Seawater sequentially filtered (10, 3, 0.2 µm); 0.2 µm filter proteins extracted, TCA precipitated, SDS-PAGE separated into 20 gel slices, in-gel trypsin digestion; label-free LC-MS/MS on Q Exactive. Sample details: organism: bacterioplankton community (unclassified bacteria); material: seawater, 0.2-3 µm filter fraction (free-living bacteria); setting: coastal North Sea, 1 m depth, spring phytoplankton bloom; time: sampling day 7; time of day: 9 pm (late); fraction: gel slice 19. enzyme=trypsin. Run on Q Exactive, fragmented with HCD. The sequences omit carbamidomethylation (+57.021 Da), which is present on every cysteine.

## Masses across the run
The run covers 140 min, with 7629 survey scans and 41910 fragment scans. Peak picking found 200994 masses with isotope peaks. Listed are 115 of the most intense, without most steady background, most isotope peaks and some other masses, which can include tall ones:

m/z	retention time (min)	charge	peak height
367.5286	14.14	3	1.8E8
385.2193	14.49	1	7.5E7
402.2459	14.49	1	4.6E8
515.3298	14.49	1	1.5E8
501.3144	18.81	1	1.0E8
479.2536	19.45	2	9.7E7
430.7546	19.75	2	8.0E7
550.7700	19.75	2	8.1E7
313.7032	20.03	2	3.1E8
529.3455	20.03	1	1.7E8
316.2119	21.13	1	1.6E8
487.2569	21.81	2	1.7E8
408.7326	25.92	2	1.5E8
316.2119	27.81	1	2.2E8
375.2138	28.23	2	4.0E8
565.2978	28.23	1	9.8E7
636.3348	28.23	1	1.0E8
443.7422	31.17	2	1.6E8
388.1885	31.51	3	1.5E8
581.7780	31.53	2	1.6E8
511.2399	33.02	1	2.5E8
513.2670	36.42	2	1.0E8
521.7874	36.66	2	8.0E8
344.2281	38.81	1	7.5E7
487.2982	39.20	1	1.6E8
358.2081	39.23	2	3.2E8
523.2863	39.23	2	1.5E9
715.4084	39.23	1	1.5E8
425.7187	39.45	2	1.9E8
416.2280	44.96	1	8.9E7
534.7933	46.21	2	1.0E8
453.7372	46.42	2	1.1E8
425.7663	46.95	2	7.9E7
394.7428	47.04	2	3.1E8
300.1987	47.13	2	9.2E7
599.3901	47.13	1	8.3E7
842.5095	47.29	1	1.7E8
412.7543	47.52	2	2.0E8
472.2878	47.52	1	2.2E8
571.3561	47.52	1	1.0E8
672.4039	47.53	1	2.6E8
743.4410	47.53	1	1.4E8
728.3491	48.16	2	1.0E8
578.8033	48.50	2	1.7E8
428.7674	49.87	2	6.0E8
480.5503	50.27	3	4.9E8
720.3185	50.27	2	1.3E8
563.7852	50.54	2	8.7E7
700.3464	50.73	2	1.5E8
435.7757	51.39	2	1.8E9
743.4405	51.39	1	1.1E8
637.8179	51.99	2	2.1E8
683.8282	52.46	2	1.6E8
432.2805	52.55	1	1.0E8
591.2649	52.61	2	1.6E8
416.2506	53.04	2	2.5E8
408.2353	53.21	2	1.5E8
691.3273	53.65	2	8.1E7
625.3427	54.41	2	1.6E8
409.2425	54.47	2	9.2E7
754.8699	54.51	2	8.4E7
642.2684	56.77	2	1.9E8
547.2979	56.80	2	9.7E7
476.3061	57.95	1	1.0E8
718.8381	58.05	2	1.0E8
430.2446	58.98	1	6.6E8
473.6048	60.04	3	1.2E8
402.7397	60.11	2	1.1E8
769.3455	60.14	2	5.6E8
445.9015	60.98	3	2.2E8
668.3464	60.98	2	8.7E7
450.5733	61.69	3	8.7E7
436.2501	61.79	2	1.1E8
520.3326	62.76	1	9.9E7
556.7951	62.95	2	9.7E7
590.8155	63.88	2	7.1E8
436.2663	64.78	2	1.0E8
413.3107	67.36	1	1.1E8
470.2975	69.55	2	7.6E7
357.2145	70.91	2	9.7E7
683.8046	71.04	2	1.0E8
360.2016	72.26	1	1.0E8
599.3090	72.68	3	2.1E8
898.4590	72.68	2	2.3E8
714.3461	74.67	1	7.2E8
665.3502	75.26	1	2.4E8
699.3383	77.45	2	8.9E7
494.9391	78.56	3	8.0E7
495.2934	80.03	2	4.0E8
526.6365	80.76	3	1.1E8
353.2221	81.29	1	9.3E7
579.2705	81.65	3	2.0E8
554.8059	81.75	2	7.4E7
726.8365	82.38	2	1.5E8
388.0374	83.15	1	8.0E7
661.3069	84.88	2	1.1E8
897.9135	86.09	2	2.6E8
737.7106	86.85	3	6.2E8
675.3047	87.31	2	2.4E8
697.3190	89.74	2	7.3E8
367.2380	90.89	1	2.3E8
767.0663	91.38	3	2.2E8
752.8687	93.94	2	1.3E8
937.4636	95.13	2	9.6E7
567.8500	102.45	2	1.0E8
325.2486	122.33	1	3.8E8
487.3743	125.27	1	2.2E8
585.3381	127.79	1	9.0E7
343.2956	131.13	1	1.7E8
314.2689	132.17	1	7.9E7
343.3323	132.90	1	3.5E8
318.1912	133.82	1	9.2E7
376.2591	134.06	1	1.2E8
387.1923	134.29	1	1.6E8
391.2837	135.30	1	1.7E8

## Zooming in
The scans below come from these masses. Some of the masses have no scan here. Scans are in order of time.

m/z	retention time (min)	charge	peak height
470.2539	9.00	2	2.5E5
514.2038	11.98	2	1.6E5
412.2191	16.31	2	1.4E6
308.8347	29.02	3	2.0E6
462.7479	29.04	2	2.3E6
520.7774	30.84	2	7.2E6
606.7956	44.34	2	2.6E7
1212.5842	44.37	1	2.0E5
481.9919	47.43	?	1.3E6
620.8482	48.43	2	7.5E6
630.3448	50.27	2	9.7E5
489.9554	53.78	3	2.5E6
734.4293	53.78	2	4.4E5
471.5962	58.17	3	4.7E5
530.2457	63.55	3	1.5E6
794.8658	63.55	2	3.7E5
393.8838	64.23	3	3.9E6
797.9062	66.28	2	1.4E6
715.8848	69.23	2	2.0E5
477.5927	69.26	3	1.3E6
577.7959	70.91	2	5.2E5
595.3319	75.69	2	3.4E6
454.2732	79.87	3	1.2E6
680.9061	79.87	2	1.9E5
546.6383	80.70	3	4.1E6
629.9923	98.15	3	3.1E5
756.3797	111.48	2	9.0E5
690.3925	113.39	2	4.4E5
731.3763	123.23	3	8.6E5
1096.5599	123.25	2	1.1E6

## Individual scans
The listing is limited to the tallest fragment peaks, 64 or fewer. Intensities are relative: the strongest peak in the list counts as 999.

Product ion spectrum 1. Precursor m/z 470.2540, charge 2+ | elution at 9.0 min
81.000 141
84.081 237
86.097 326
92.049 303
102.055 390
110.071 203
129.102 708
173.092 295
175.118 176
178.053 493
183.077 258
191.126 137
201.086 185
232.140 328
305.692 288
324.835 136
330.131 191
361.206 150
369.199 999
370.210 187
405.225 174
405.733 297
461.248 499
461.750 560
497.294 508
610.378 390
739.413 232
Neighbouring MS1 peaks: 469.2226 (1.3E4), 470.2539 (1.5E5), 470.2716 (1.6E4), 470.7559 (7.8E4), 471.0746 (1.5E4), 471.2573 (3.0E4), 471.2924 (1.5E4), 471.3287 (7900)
First choice: EAEIKHGR
P(correct): 50%
Runners-up: EAELKHGR (prob. 50%)
The sequence fits with Ile and with Leu.
Peak annotations, taking the likeliest candidate: 175.118 (y1), 232.140 (y2), 369.199 (y3), 497.294 (y4), 610.378 (y5), 305.692 (y5²⁺), 739.413 (y6), 370.210 (y6²⁺), 405.733 (y7²⁺), 201.086 (b2), 330.131 (b3), 361.206 (y6-H2O²⁺), 183.077 (b2-H2O), 102.055 (a1), 173.092 (a2), 461.248 (precursor-H2O²⁺), 84.081 (immonium K-NH3), 86.097 (immonium L/I), 110.071 (immonium H), 461.750 (precursor-H2O²⁺+i)

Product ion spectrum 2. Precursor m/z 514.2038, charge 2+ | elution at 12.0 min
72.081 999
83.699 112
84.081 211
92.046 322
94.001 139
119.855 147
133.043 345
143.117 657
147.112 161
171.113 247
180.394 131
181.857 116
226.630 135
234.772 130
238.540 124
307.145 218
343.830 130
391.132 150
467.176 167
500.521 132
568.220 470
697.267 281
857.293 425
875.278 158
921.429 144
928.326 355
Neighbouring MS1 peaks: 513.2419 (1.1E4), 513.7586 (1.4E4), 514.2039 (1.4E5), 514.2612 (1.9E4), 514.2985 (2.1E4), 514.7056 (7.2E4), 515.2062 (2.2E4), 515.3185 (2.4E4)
First choice: VACETCCK
P(correct): 99%
Peak annotations: 147.112 (y1), 307.145 (y2), 467.176 (y3), 568.220 (y4), 697.267 (y5), 857.293 (y6), 928.326 (y7), 171.113 (b2), 143.117 (a2), 72.081 (immonium V), 84.081 (immonium K-NH3), 133.043 (immonium C(cam))

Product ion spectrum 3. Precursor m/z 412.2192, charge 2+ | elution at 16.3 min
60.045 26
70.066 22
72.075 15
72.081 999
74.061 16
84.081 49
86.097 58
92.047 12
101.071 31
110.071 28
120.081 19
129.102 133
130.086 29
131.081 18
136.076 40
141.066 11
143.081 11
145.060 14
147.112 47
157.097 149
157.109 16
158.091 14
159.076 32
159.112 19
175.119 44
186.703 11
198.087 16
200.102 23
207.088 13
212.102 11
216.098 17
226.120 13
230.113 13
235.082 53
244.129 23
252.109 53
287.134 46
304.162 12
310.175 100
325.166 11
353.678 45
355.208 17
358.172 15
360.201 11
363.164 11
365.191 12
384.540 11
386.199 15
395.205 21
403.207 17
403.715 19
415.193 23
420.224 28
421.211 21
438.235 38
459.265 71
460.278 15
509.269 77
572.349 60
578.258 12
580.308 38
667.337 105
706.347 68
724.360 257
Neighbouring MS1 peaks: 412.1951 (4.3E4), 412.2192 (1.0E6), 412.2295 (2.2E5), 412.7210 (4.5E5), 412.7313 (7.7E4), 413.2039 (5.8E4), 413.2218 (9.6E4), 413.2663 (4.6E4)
First choice: VGSAAQYK
P(correct): 99%
Peak annotations: 147.112 (y1), 310.175 (y2), 438.235 (y3), 509.269 (y4), 580.308 (y5), 667.337 (y6), 724.360 (y7), 157.097 (b2), 244.129 (b3), 386.199 (b5), 130.086 (y1-NH3), 420.224 (y3-H2O), 421.211 (y3-NH3), 325.166 (y6-H2O²⁺), 706.347 (y7-H2O), 353.678 (y7-H2O²⁺), 226.120 (b3-H2O), 129.102 (a2), 403.207 (precursor-H2O²⁺), 131.081 (int SA-CO), 141.066 (int SA-H2O), 143.081 (int AA), 145.060 (int GS), 159.076 (int SA), 198.087 (int GSA-H2O), 200.102 (int AQ), 212.102 (int SAA-H2O), 216.098 (int GSA), 230.113 (int SAA), 287.134 (int GSAA), 358.172 (int SAAQ), 363.164 (int AQY), 60.045 (immonium S), 72.081 (immonium V), 84.081 (immonium K-NH3), 101.071 (immonium Q), 136.076 (immonium Y)

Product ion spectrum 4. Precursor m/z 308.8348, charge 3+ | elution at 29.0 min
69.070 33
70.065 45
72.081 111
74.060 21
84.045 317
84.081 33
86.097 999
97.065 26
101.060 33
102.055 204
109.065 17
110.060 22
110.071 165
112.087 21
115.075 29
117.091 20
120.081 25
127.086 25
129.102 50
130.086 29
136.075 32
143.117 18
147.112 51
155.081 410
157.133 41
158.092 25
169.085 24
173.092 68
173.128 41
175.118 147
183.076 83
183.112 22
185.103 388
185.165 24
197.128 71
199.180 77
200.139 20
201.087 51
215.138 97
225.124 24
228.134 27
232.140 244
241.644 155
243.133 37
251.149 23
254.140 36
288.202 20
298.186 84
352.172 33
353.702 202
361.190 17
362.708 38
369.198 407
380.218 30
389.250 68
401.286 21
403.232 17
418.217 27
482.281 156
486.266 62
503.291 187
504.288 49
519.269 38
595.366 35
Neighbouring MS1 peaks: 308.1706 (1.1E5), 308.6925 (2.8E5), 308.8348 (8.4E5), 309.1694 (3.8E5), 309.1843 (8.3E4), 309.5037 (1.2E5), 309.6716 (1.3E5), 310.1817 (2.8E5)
First choice: EAELIHGR
P(correct): 99%
Peak annotations: 175.118 (y1), 232.140 (y2), 369.198 (y3), 185.103 (y3²⁺), 482.281 (y4), 241.644 (y4²⁺), 595.366 (y5), 298.186 (y5²⁺), 362.708 (y6²⁺), 201.087 (b2), 158.092 (y1-NH3), 352.172 (y3-NH3), 353.702 (y6-H2O²⁺), 183.076 (b2-H2O), 102.055 (a1), 173.092 (a2), 215.138 (int EL-CO), 225.124 (int EL-H2O), 243.133 (int EL), 251.149 (int IH), 84.045 (immonium E-H2O), 86.097 (immonium L/I), 110.071 (immonium H), 112.087 (immonium R-NH3)

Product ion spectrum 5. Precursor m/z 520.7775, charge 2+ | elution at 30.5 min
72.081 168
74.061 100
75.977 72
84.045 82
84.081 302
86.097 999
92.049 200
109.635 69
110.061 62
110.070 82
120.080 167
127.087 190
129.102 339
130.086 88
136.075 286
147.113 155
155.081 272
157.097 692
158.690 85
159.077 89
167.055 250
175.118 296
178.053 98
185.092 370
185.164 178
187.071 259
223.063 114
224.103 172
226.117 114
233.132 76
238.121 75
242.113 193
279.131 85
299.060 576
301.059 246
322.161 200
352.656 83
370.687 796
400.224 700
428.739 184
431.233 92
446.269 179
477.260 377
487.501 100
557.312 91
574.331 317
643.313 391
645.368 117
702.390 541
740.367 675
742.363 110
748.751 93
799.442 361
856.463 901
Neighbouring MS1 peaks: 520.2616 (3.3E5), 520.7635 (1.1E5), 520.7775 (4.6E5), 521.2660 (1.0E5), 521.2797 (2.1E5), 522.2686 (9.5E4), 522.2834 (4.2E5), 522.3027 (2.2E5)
First choice: SPGPGAQSALR
P(correct): 99%
Peak annotations: 175.118 (y1), 446.269 (y4), 574.331 (y5), 645.368 (y6), 702.390 (y7), 799.442 (y8), 400.224 (y8²⁺), 856.463 (y9), 428.739 (y9²⁺), 477.260 (y10²⁺), 185.092 (b2), 242.113 (b3), 224.103 (b3-H2O), 157.097 (a2), 127.087 (int PG-CO), 155.081 (int PG), 159.077 (int SA), 226.117 (int PGA), 84.045 (immonium Q-NH3), 86.097 (immonium L/I)

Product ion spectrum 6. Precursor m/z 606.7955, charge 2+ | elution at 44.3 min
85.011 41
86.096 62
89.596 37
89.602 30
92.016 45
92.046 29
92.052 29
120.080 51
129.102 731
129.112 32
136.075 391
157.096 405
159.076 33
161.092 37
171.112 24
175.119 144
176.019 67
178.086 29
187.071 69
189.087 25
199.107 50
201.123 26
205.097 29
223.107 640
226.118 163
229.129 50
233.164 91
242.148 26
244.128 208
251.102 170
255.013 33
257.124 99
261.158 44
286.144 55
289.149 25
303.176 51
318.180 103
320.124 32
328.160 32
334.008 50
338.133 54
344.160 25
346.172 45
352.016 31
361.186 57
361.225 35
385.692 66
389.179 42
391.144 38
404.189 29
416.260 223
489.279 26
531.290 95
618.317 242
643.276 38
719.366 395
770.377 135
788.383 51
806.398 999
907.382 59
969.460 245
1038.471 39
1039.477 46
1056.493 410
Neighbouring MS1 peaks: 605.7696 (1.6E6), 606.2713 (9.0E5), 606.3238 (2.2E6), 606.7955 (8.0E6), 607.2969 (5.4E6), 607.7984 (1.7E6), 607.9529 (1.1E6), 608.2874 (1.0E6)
First choice: GVSYSTSDIQR
P(correct): 99%
Peak annotations: 175.119 (y1), 303.176 (y2), 416.260 (y3), 531.290 (y4), 618.317 (y5), 719.366 (y6), 806.398 (y7), 969.460 (y8), 1056.493 (y9), 157.096 (b2), 244.128 (b3), 1038.471 (b10), 788.383 (y7-H2O), 226.118 (b3-H2O), 389.179 (b4-H2O), 129.102 (a2), 161.092 (int ST-CO), 189.087 (int ST), 223.107 (int SY-CO), 242.148 (int IQ), 251.102 (int SY), 320.124 (int SYS-H2O), 338.133 (int SYS), 391.144 (int STSD), 86.096 (immonium L/I), 129.112 (immonium R), 136.075 (immonium Y), 1039.477 (b10+i)

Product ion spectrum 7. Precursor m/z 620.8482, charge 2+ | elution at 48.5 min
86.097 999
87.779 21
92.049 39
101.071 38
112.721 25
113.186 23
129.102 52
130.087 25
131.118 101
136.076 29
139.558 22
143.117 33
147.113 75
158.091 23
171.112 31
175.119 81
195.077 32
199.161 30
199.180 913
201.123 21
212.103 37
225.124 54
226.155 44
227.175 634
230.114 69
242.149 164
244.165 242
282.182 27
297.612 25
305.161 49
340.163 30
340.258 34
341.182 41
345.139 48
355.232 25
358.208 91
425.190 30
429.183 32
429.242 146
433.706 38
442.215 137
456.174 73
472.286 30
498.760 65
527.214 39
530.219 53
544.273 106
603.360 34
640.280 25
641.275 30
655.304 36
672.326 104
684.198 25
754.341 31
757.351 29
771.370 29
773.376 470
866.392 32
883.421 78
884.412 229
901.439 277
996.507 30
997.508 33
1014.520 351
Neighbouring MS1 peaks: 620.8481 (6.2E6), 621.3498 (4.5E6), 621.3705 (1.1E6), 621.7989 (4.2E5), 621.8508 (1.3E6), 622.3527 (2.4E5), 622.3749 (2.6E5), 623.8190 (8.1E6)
First choice: LLIQTQDANPK
P(correct): 99%
Peak annotations: 147.113 (y1), 244.165 (y2), 358.208 (y3), 429.242 (y4), 544.273 (y5), 672.326 (y6), 773.376 (y7), 901.439 (y8), 1014.520 (y9), 227.175 (b2), 340.258 (b3), 129.102 (y1-H2O), 130.087 (y1-NH3), 226.155 (y2-H2O), 341.182 (y3-NH3), 655.304 (y6-NH3), 883.421 (y8-H2O), 884.412 (y8-NH3), 442.215 (y8-H2O²⁺), 996.507 (y9-H2O), 498.760 (y9-H2O²⁺), 199.180 (a2), 212.103 (int NP), 230.114 (int QT), 242.149 (int IQ), 345.139 (int TQD), 355.232 (int LIQ), 86.097 (immonium L/I), 101.071 (immonium Q), 997.508 (y9-H2O+i)

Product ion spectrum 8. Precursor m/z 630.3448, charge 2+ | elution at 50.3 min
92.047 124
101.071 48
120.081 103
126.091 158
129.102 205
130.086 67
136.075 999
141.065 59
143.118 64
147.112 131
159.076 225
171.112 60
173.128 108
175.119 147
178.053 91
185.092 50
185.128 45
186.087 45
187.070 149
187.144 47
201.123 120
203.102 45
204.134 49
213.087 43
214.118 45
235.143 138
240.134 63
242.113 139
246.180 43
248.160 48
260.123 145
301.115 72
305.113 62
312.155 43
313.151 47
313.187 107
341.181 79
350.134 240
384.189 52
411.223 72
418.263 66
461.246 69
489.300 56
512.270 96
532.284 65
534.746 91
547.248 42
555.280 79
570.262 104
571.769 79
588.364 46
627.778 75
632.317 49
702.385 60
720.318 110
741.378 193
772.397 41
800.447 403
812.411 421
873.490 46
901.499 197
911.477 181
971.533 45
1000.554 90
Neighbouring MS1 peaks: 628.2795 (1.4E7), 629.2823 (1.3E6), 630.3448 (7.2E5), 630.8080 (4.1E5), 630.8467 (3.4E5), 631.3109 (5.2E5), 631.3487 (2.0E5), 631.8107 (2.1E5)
First choice: TGTVTPDVATAVK
P(correct): 99%
Peak annotations: 147.112 (y1), 246.180 (y2), 418.263 (y4), 489.300 (y5), 588.364 (y6), 800.447 (y8), 901.499 (y9), 1000.554 (y10), 159.076 (b2), 260.123 (b3), 129.102 (y1-H2O), 130.086 (y1-NH3), 141.065 (b2-H2O), 242.113 (b3-H2O), 341.181 (b4-H2O), 312.155 (int PDV)
Likely interfering peptide: DAYVAGTATYTK (2+, m/z 630.81): 187.070 (b2), 248.160 (y2), 350.134 (b3), 411.223 (y3), 512.270 (y4), 741.378 (y7), 812.411 (y8), 911.477 (y9)

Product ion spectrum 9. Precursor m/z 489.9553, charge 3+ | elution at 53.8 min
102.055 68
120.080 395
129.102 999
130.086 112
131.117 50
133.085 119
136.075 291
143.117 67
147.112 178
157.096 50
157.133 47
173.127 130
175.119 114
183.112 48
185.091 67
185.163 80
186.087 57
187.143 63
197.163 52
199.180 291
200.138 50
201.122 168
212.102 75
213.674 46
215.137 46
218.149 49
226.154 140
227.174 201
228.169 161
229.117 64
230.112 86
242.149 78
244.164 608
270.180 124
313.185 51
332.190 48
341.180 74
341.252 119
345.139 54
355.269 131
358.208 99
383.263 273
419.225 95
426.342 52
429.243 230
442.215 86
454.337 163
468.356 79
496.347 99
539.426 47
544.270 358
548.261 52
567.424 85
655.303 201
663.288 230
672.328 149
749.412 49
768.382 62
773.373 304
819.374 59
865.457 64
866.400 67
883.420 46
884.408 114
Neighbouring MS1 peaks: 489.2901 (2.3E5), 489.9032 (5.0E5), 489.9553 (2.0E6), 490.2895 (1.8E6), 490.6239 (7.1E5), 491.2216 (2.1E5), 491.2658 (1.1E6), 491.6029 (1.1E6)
Against scan 7, this peptide measures about 227.16 Da heavier. Shared peaks include scan 7's y1, y2, y3, y4, y5, y6 and y7. Moved by the same mass: scan 7's b2 to 454.337 (b4 here), b3 to 567.424 (b5 here).
First choice: VKLLIQTQDANPK
P(correct): 99%
Peak annotations: 147.112 (y1), 244.164 (y2), 358.208 (y3), 429.243 (y4), 544.270 (y5), 672.328 (y6), 773.373 (y7), 228.169 (b2), 341.252 (b3), 454.337 (b4), 567.424 (b5), 129.102 (y1-H2O), 130.086 (y1-NH3), 226.154 (y2-H2O), 341.180 (y3-NH3), 655.303 (y6-NH3), 883.420 (y8-H2O), 884.408 (y8-NH3), 442.215 (y8-H2O²⁺), 426.342 (a4), 539.426 (a5), 345.139 (int TQD), 355.269 (int KLL), 468.356 (int KLLI)

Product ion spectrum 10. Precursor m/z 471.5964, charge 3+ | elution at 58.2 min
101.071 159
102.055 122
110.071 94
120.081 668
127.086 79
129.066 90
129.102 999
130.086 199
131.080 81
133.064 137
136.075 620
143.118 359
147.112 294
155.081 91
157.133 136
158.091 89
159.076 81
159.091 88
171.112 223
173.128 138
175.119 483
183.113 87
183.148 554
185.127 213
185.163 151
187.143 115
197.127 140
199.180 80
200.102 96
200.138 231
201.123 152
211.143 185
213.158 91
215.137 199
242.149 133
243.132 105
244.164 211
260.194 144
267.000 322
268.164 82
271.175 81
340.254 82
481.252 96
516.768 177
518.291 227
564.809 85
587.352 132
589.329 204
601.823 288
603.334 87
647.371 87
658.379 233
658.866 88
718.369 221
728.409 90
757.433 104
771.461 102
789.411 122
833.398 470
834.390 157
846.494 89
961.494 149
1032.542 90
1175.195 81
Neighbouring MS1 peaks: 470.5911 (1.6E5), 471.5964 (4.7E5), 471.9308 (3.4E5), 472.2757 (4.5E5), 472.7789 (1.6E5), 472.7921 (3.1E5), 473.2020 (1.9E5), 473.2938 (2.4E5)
First choice: PLGLAKDEATLER
P(correct): 99%
Peak annotations: 175.119 (y1), 518.291 (y4), 589.329 (y5), 718.369 (y6), 833.398 (y7), 961.494 (y8), 481.252 (y8²⁺), 1032.542 (y9), 516.768 (y9²⁺), 601.823 (y11²⁺), 211.143 (b2), 268.164 (b3), 158.091 (y1-NH3), 183.148 (a2), 242.149 (int GLA), 102.055 (immonium E)

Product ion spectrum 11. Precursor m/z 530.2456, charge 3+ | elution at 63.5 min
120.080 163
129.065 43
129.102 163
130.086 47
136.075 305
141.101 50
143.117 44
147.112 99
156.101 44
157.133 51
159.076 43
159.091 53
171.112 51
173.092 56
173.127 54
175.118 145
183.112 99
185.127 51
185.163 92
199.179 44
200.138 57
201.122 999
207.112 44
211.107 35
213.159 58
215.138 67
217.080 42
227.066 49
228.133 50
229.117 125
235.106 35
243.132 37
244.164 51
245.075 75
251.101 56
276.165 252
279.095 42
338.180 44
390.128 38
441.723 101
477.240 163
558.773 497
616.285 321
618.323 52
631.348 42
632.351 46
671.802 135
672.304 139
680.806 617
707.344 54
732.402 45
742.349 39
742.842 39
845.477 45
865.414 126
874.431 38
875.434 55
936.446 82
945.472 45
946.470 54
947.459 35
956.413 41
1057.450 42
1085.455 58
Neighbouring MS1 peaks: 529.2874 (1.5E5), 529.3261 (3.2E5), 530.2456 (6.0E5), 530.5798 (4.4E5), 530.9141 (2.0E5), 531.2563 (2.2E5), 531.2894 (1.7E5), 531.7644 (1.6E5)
First choice: DLEDYAGTYRETR
P(correct): 99%
Peak annotations: 175.118 (y1), 276.165 (y2), 441.723 (y7²⁺), 477.240 (y8²⁺), 558.773 (y9²⁺), 616.285 (y10²⁺), 680.806 (y11²⁺), 229.117 (b2), 707.344 (y5-NH3), 865.414 (y7-NH3), 936.446 (y8-NH3), 671.802 (y11-H2O²⁺), 211.107 (b2-H2O), 201.122 (a2), 129.065 (int AG), 159.076 (int GT), 207.112 (int YA-CO), 215.138 (int LE-CO), 217.080 (int ED-CO), 227.066 (int ED-H2O), 235.106 (int YA), 243.132 (int LE), 245.075 (int ED), 251.101 (int DY-CO), 279.095 (int DY), 136.075 (immonium Y), 672.304 (y11-H2O²⁺+i)

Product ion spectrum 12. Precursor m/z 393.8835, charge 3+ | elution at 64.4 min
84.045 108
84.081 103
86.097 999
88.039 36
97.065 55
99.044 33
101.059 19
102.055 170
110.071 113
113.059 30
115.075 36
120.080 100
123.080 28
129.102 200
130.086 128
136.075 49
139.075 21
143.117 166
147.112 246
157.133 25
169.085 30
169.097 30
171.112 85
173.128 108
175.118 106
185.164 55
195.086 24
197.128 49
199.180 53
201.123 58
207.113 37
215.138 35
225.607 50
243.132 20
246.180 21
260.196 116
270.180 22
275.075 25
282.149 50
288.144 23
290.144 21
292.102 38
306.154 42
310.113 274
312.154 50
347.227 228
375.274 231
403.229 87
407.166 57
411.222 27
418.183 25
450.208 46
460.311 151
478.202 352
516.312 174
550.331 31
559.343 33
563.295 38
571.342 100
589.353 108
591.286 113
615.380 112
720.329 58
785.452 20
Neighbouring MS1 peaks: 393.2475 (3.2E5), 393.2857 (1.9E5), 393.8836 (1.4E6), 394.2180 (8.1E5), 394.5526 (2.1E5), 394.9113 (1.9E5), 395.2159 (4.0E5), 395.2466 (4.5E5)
First choice: DGHPAIEISLK
P(correct): 99%
Peak annotations: 147.112 (y1), 260.196 (y2), 347.227 (y3), 460.311 (y4), 589.353 (y5), 310.113 (b3), 407.166 (b4), 478.202 (b5), 591.286 (b6), 720.329 (b7), 129.102 (y1-H2O), 130.086 (y1-NH3), 571.342 (y5-H2O), 292.102 (b3-H2O), 88.039 (a1), 450.208 (a5), 563.295 (a6), 169.097 (int PA), 173.128 (int IS-CO), 195.086 (int GH), 201.123 (int IS), 215.138 (int IE-CO), 243.132 (int IE), 306.154 (int HPA), 411.222 (int PAIE), 84.045 (immonium E-H2O), 84.081 (immonium K-NH3), 86.097 (immonium L/I), 102.055 (immonium E), 110.071 (immonium H)

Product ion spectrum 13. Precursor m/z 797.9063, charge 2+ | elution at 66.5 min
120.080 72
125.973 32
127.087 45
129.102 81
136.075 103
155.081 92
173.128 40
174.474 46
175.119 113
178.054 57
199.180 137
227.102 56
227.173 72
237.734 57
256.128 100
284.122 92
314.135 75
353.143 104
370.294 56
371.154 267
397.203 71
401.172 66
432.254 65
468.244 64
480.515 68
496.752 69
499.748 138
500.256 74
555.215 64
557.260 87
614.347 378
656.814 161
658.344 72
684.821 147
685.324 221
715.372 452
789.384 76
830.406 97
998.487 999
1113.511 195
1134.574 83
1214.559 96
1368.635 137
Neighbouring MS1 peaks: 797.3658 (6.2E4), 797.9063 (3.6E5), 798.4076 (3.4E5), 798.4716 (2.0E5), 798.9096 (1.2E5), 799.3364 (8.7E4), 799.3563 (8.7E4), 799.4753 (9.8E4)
First choice: LLGPTDPADGPEGSIR
P(correct): 99%
Peak annotations: 175.119 (y1), 432.254 (y4), 658.344 (y6), 715.372 (y7), 998.487 (y10), 499.748 (y10²⁺), 1113.511 (y11), 557.260 (y11²⁺), 1214.559 (y12), 1368.635 (y14), 684.821 (y14²⁺), 227.173 (b2), 199.180 (a2), 789.384 (precursor-NH3²⁺), 127.087 (int GP-CO), 155.081 (int GP), 227.102 (int PE), 256.128 (int GPT), 284.122 (int DPA), 314.135 (int PTD), 371.154 (int GPTD), 685.324 (y14²⁺+i)

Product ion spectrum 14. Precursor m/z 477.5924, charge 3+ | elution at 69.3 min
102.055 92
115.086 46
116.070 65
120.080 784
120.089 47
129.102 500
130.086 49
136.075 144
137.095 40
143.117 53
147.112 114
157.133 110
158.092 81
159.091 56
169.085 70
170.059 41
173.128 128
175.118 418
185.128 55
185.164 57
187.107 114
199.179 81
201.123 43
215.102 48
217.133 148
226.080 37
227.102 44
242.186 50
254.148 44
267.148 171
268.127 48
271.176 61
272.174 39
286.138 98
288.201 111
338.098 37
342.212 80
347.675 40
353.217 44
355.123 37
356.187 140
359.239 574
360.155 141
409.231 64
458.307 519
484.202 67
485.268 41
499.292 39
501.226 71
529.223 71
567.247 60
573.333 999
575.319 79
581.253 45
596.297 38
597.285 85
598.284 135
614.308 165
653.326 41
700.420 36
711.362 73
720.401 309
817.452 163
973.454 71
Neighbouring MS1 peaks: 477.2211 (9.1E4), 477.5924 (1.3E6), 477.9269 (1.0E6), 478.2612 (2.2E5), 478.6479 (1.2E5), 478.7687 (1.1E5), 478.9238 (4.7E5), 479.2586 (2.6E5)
First choice: LKENEPFDVALR
P(correct): 98%
Peak annotations: 175.118 (y1), 288.201 (y2), 359.239 (y3), 458.307 (y4), 573.333 (y5), 720.401 (y6), 817.452 (y7), 409.231 (y7²⁺), 242.186 (b2), 485.268 (b4), 614.308 (b5), 711.362 (b6), 356.187 (b6²⁺), 973.454 (b8), 158.092 (y1-NH3), 271.176 (y2-NH3), 342.212 (y3-NH3), 353.217 (b3-H2O), 596.297 (b5-H2O), 597.285 (b5-NH3), 347.675 (b6-NH3²⁺), 157.133 (int AL-CO), 185.128 (int AL), 187.107 (int DV-CO), 215.102 (int DV), 227.102 (int EP), 286.138 (int DVA), 360.155 (int PFD), 501.226 (int KENE), 102.055 (immonium E), 120.080 (immonium F)

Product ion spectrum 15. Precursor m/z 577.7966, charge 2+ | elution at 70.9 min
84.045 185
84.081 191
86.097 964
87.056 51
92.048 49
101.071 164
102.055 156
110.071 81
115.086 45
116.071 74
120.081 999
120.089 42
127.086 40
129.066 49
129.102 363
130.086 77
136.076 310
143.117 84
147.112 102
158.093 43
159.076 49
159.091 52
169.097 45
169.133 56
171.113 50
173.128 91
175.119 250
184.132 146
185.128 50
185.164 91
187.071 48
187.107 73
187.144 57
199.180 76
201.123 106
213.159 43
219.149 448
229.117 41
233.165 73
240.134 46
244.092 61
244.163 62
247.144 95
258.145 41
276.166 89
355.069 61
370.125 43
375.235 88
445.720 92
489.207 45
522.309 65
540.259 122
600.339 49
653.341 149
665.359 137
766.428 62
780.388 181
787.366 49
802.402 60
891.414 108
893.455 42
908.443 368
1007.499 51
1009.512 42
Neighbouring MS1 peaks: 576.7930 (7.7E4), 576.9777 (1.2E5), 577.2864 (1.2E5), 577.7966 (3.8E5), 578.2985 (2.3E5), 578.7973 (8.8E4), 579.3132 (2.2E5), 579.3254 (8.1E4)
First choice: FVQDE(+14.02)FVTR
P(correct): 90%
Peak annotations: 175.119 (y1), 276.166 (y2), 375.235 (y3), 522.309 (y4), 665.359 (y5), 780.388 (y6), 908.443 (y7), 1007.499 (y8), 247.144 (b2), 158.093 (y1-NH3), 891.414 (y7-NH3), 445.720 (y7-H2O²⁺), 219.149 (a2), 84.045 (immonium Q-NH3), 101.071 (immonium Q), 120.081 (immonium F)

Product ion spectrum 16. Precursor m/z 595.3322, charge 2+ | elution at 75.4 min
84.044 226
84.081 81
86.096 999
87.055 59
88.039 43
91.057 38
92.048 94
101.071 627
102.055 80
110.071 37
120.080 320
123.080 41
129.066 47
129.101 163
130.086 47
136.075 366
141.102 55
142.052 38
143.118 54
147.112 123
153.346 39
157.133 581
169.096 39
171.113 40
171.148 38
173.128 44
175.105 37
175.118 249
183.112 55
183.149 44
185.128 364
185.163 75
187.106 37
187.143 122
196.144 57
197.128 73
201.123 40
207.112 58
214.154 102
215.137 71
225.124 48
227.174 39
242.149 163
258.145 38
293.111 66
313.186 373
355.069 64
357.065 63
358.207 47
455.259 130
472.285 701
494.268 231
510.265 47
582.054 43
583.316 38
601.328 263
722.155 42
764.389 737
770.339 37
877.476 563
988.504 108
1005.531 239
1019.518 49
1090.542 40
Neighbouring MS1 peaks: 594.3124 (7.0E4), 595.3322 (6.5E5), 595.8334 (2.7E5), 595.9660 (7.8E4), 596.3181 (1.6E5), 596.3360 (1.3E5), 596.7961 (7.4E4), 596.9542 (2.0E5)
First choice: unassigned

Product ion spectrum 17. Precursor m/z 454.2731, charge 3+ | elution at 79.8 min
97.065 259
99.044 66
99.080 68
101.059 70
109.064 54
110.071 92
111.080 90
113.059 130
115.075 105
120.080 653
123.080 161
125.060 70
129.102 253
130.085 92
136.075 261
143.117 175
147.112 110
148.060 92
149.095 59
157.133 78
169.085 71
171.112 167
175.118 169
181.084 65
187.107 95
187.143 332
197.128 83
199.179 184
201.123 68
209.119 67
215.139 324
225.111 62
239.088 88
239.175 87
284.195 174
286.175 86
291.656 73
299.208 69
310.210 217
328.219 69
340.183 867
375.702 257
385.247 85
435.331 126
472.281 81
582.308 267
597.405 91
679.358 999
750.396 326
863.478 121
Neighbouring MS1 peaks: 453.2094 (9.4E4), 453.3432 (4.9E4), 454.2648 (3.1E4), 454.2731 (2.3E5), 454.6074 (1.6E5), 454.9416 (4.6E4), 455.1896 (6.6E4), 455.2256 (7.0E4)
First choice: LGLLTLAPGGHVGR
P(correct): 99%
Peak annotations: 175.118 (y1), 582.308 (y6), 291.656 (y6²⁺), 679.358 (y7), 340.183 (y7²⁺), 750.396 (y8), 375.702 (y8²⁺), 863.478 (y9), 171.112 (b2), 284.195 (b3), 143.117 (a2), 187.143 (int LT-CO), 197.128 (int LT-H2O), 215.139 (int LT), 286.175 (int TLA), 310.210 (int LLT-H2O), 328.219 (int LLT), 110.071 (immonium H)

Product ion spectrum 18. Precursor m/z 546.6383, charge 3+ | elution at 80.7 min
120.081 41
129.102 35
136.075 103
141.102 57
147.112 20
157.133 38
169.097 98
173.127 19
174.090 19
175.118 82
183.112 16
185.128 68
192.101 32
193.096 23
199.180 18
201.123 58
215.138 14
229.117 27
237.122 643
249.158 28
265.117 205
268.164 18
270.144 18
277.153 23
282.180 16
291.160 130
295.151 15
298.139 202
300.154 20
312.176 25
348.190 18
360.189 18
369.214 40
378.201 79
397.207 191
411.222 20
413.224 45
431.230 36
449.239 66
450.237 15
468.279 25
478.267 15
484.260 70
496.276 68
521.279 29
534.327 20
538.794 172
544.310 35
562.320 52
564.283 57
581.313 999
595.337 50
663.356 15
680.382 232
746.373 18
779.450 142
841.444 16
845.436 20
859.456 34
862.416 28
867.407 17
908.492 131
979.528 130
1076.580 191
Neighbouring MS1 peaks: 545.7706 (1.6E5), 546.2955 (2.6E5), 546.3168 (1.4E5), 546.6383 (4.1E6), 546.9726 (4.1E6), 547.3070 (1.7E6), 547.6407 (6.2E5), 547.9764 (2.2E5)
First choice: no confident match

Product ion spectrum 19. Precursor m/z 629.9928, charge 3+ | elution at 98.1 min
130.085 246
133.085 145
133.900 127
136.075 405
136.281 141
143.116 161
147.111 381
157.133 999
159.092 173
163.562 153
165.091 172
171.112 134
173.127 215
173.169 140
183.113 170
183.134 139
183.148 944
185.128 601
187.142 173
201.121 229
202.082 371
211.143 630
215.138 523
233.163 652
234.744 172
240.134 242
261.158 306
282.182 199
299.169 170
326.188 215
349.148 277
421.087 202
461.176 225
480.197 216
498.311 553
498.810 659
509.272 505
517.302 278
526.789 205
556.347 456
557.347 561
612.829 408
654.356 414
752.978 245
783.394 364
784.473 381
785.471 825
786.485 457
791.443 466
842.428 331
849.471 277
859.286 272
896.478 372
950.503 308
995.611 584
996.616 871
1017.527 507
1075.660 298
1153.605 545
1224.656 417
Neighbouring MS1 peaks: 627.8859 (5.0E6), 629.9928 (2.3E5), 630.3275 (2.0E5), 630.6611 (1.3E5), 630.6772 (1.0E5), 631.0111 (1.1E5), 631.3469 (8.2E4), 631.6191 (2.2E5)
First choice: ALFANM(+15.99)AGSLIEHEQIK
P(correct): 99%
Peak annotations: 147.111 (y1), 517.302 (y4), 654.356 (y5), 783.394 (y6), 896.478 (y7), 1153.605 (y10), 1224.656 (y11), 612.829 (y11²⁺), 185.128 (b2), 130.085 (y1-NH3), 157.133 (a2)

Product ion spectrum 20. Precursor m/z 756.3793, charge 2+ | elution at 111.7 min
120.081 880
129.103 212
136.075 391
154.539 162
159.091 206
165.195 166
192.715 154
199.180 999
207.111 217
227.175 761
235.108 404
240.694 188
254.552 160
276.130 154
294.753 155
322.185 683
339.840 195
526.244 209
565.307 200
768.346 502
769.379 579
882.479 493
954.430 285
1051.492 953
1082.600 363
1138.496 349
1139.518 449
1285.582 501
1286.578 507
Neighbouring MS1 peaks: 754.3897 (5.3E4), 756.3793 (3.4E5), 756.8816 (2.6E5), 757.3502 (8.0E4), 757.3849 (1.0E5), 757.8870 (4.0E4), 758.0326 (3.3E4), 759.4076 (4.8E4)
First choice: LIFSPWVGYNCR
P(correct): 80%
Peak annotations: 768.346 (y6), 954.430 (y7), 1051.492 (y8), 526.244 (y8²⁺), 1138.496 (y9), 1285.582 (y10), 227.175 (b2), 882.479 (b8-H2O), 199.180 (a2), 235.108 (int FS), 120.081 (immonium F), 136.075 (immonium Y), 159.091 (immonium W), 1286.578 (y10+i)

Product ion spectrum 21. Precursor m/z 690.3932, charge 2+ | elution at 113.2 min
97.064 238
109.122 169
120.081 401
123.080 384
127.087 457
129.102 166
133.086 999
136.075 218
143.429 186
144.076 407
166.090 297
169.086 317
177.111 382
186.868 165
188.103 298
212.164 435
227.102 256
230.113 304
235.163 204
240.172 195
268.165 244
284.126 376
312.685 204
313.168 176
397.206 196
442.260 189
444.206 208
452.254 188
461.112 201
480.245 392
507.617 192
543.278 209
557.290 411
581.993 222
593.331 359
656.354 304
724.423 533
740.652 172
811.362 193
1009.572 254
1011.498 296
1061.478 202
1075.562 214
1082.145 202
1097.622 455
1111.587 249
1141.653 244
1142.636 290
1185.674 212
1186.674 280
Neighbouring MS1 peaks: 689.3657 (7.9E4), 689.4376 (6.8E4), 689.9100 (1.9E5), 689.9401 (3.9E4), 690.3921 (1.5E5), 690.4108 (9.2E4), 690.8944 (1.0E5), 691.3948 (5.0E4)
First choice: TGAIVDVPVGPELL
P(correct): 65%
Peak annotations: 724.423 (y7), 230.113 (b3), 442.260 (b5), 557.290 (b6), 656.354 (b7)

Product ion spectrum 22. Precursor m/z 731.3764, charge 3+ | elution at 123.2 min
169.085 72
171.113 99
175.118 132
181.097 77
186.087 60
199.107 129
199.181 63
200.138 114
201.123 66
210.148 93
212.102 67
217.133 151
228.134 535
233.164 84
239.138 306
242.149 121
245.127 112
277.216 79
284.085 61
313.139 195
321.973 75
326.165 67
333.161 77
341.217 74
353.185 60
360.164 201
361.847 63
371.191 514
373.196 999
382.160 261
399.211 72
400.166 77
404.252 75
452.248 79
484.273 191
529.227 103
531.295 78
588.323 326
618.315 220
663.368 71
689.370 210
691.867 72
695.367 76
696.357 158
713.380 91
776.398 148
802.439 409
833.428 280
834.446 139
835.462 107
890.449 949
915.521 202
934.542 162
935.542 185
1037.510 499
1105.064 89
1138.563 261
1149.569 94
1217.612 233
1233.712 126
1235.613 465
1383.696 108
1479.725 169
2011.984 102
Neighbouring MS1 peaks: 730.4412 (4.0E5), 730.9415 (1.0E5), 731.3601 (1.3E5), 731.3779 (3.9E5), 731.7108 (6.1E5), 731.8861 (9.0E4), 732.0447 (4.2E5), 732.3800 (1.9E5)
First choice: (+42.01)-TLNLQTPFPTFGGSTGGWLR
P(correct): 99%
Peak annotations: 175.118 (y1), 531.295 (y4), 588.323 (y5), 689.370 (y6), 776.398 (y7), 833.428 (y8), 890.449 (y9), 1037.510 (y10), 1138.563 (y11), 1235.613 (y12), 618.315 (y12²⁺), 1479.725 (y14), 371.191 (b3), 484.273 (b4), 713.380 (b6), 1217.612 (y12-H2O), 239.138 (b2-H2O), 353.185 (b3-H2O), 695.367 (b6-H2O), 696.357 (b6-NH3), 171.113 (int TP-CO), 181.097 (int TP-H2O), 199.107 (int TP), 200.138 (int LN-CO), 217.133 (int PF-CO), 228.134 (int LN), 242.149 (int LQ), 245.127 (int PF), 341.217 (int LNL)

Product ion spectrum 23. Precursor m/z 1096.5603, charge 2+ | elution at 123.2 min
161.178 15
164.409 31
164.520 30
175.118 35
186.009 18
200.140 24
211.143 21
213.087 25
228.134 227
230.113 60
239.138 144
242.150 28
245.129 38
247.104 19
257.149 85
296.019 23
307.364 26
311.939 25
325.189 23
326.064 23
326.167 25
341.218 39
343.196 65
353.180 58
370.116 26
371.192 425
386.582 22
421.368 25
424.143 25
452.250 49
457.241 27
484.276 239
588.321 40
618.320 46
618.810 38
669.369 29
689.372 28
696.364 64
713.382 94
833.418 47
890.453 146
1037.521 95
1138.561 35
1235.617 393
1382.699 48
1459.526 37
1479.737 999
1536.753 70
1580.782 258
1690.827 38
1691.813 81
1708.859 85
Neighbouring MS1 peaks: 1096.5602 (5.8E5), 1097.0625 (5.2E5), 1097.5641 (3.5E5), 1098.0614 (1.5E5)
Same neutral mass as scan 22, at another charge and at about the same time. Shared peaks include scan 22's y5, y6, y8, y9, y10, y11, y12 and y14.
First choice: (+42.01)-TLNLQTPFPTFGGSTGGWLR
P(correct): 99%
Peak annotations: 175.118 (y1), 588.321 (y5), 689.372 (y6), 833.418 (y8), 890.453 (y9), 1037.521 (y10), 1138.561 (y11), 1235.617 (y12), 1479.737 (y14), 1580.782 (y15), 257.149 (b2), 371.192 (b3), 484.276 (b4), 713.382 (b6), 1690.827 (y16-H2O), 1691.813 (y16-NH3), 239.138 (b2-H2O), 353.180 (b3-H2O), 343.196 (a3), 200.140 (int LN-CO), 228.134 (int LN), 230.113 (int QT), 242.150 (int LQ), 245.129 (int PF), 341.218 (int LNL), 457.241 (int NLQT)

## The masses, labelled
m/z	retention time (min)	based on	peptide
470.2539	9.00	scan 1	EAEIKHGR (I or L uncertain)
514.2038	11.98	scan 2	VACETCCK
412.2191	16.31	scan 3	VGSAAQYK
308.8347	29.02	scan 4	EAELIHGR
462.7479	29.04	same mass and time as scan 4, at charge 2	EAELIHGR
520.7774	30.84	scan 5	SPGPGAQSALR
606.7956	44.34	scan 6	GVSYSTSDIQR
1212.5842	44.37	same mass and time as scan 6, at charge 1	GVSYSTSDIQR
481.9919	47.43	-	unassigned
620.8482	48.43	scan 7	LLIQTQDANPK
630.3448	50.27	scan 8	TGTVTPDVATAVK
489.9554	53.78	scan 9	VKLLIQTQDANPK
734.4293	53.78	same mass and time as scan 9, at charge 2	VKLLIQTQDANPK
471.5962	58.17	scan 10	PLGLAKDEATLER
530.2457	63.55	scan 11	DLEDYAGTYRETR
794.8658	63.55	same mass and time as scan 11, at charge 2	DLEDYAGTYRETR
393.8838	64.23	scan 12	DGHPAIEISLK
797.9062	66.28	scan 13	LLGPTDPADGPEGSIR
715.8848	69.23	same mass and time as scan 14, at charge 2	LKENEPFDVALR
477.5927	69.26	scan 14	LKENEPFDVALR
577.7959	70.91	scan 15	FVQDE(+14.02)FVTR
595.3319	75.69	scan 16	unassigned
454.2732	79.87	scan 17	LGLLTLAPGGHVGR
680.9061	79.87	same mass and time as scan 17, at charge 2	LGLLTLAPGGHVGR
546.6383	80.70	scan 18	unassigned
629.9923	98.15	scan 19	ALFANM(+15.99)AGSLIEHEQIK
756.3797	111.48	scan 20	LIFSPWVGYNCR (uncertain)
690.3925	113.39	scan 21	TGAIVDVPVGPELL (uncertain)
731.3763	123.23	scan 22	(+42.01)-TLNLQTPFPTFGGSTGGWLR
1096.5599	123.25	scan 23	(+42.01)-TLNLQTPFPTFGGSTGGWLR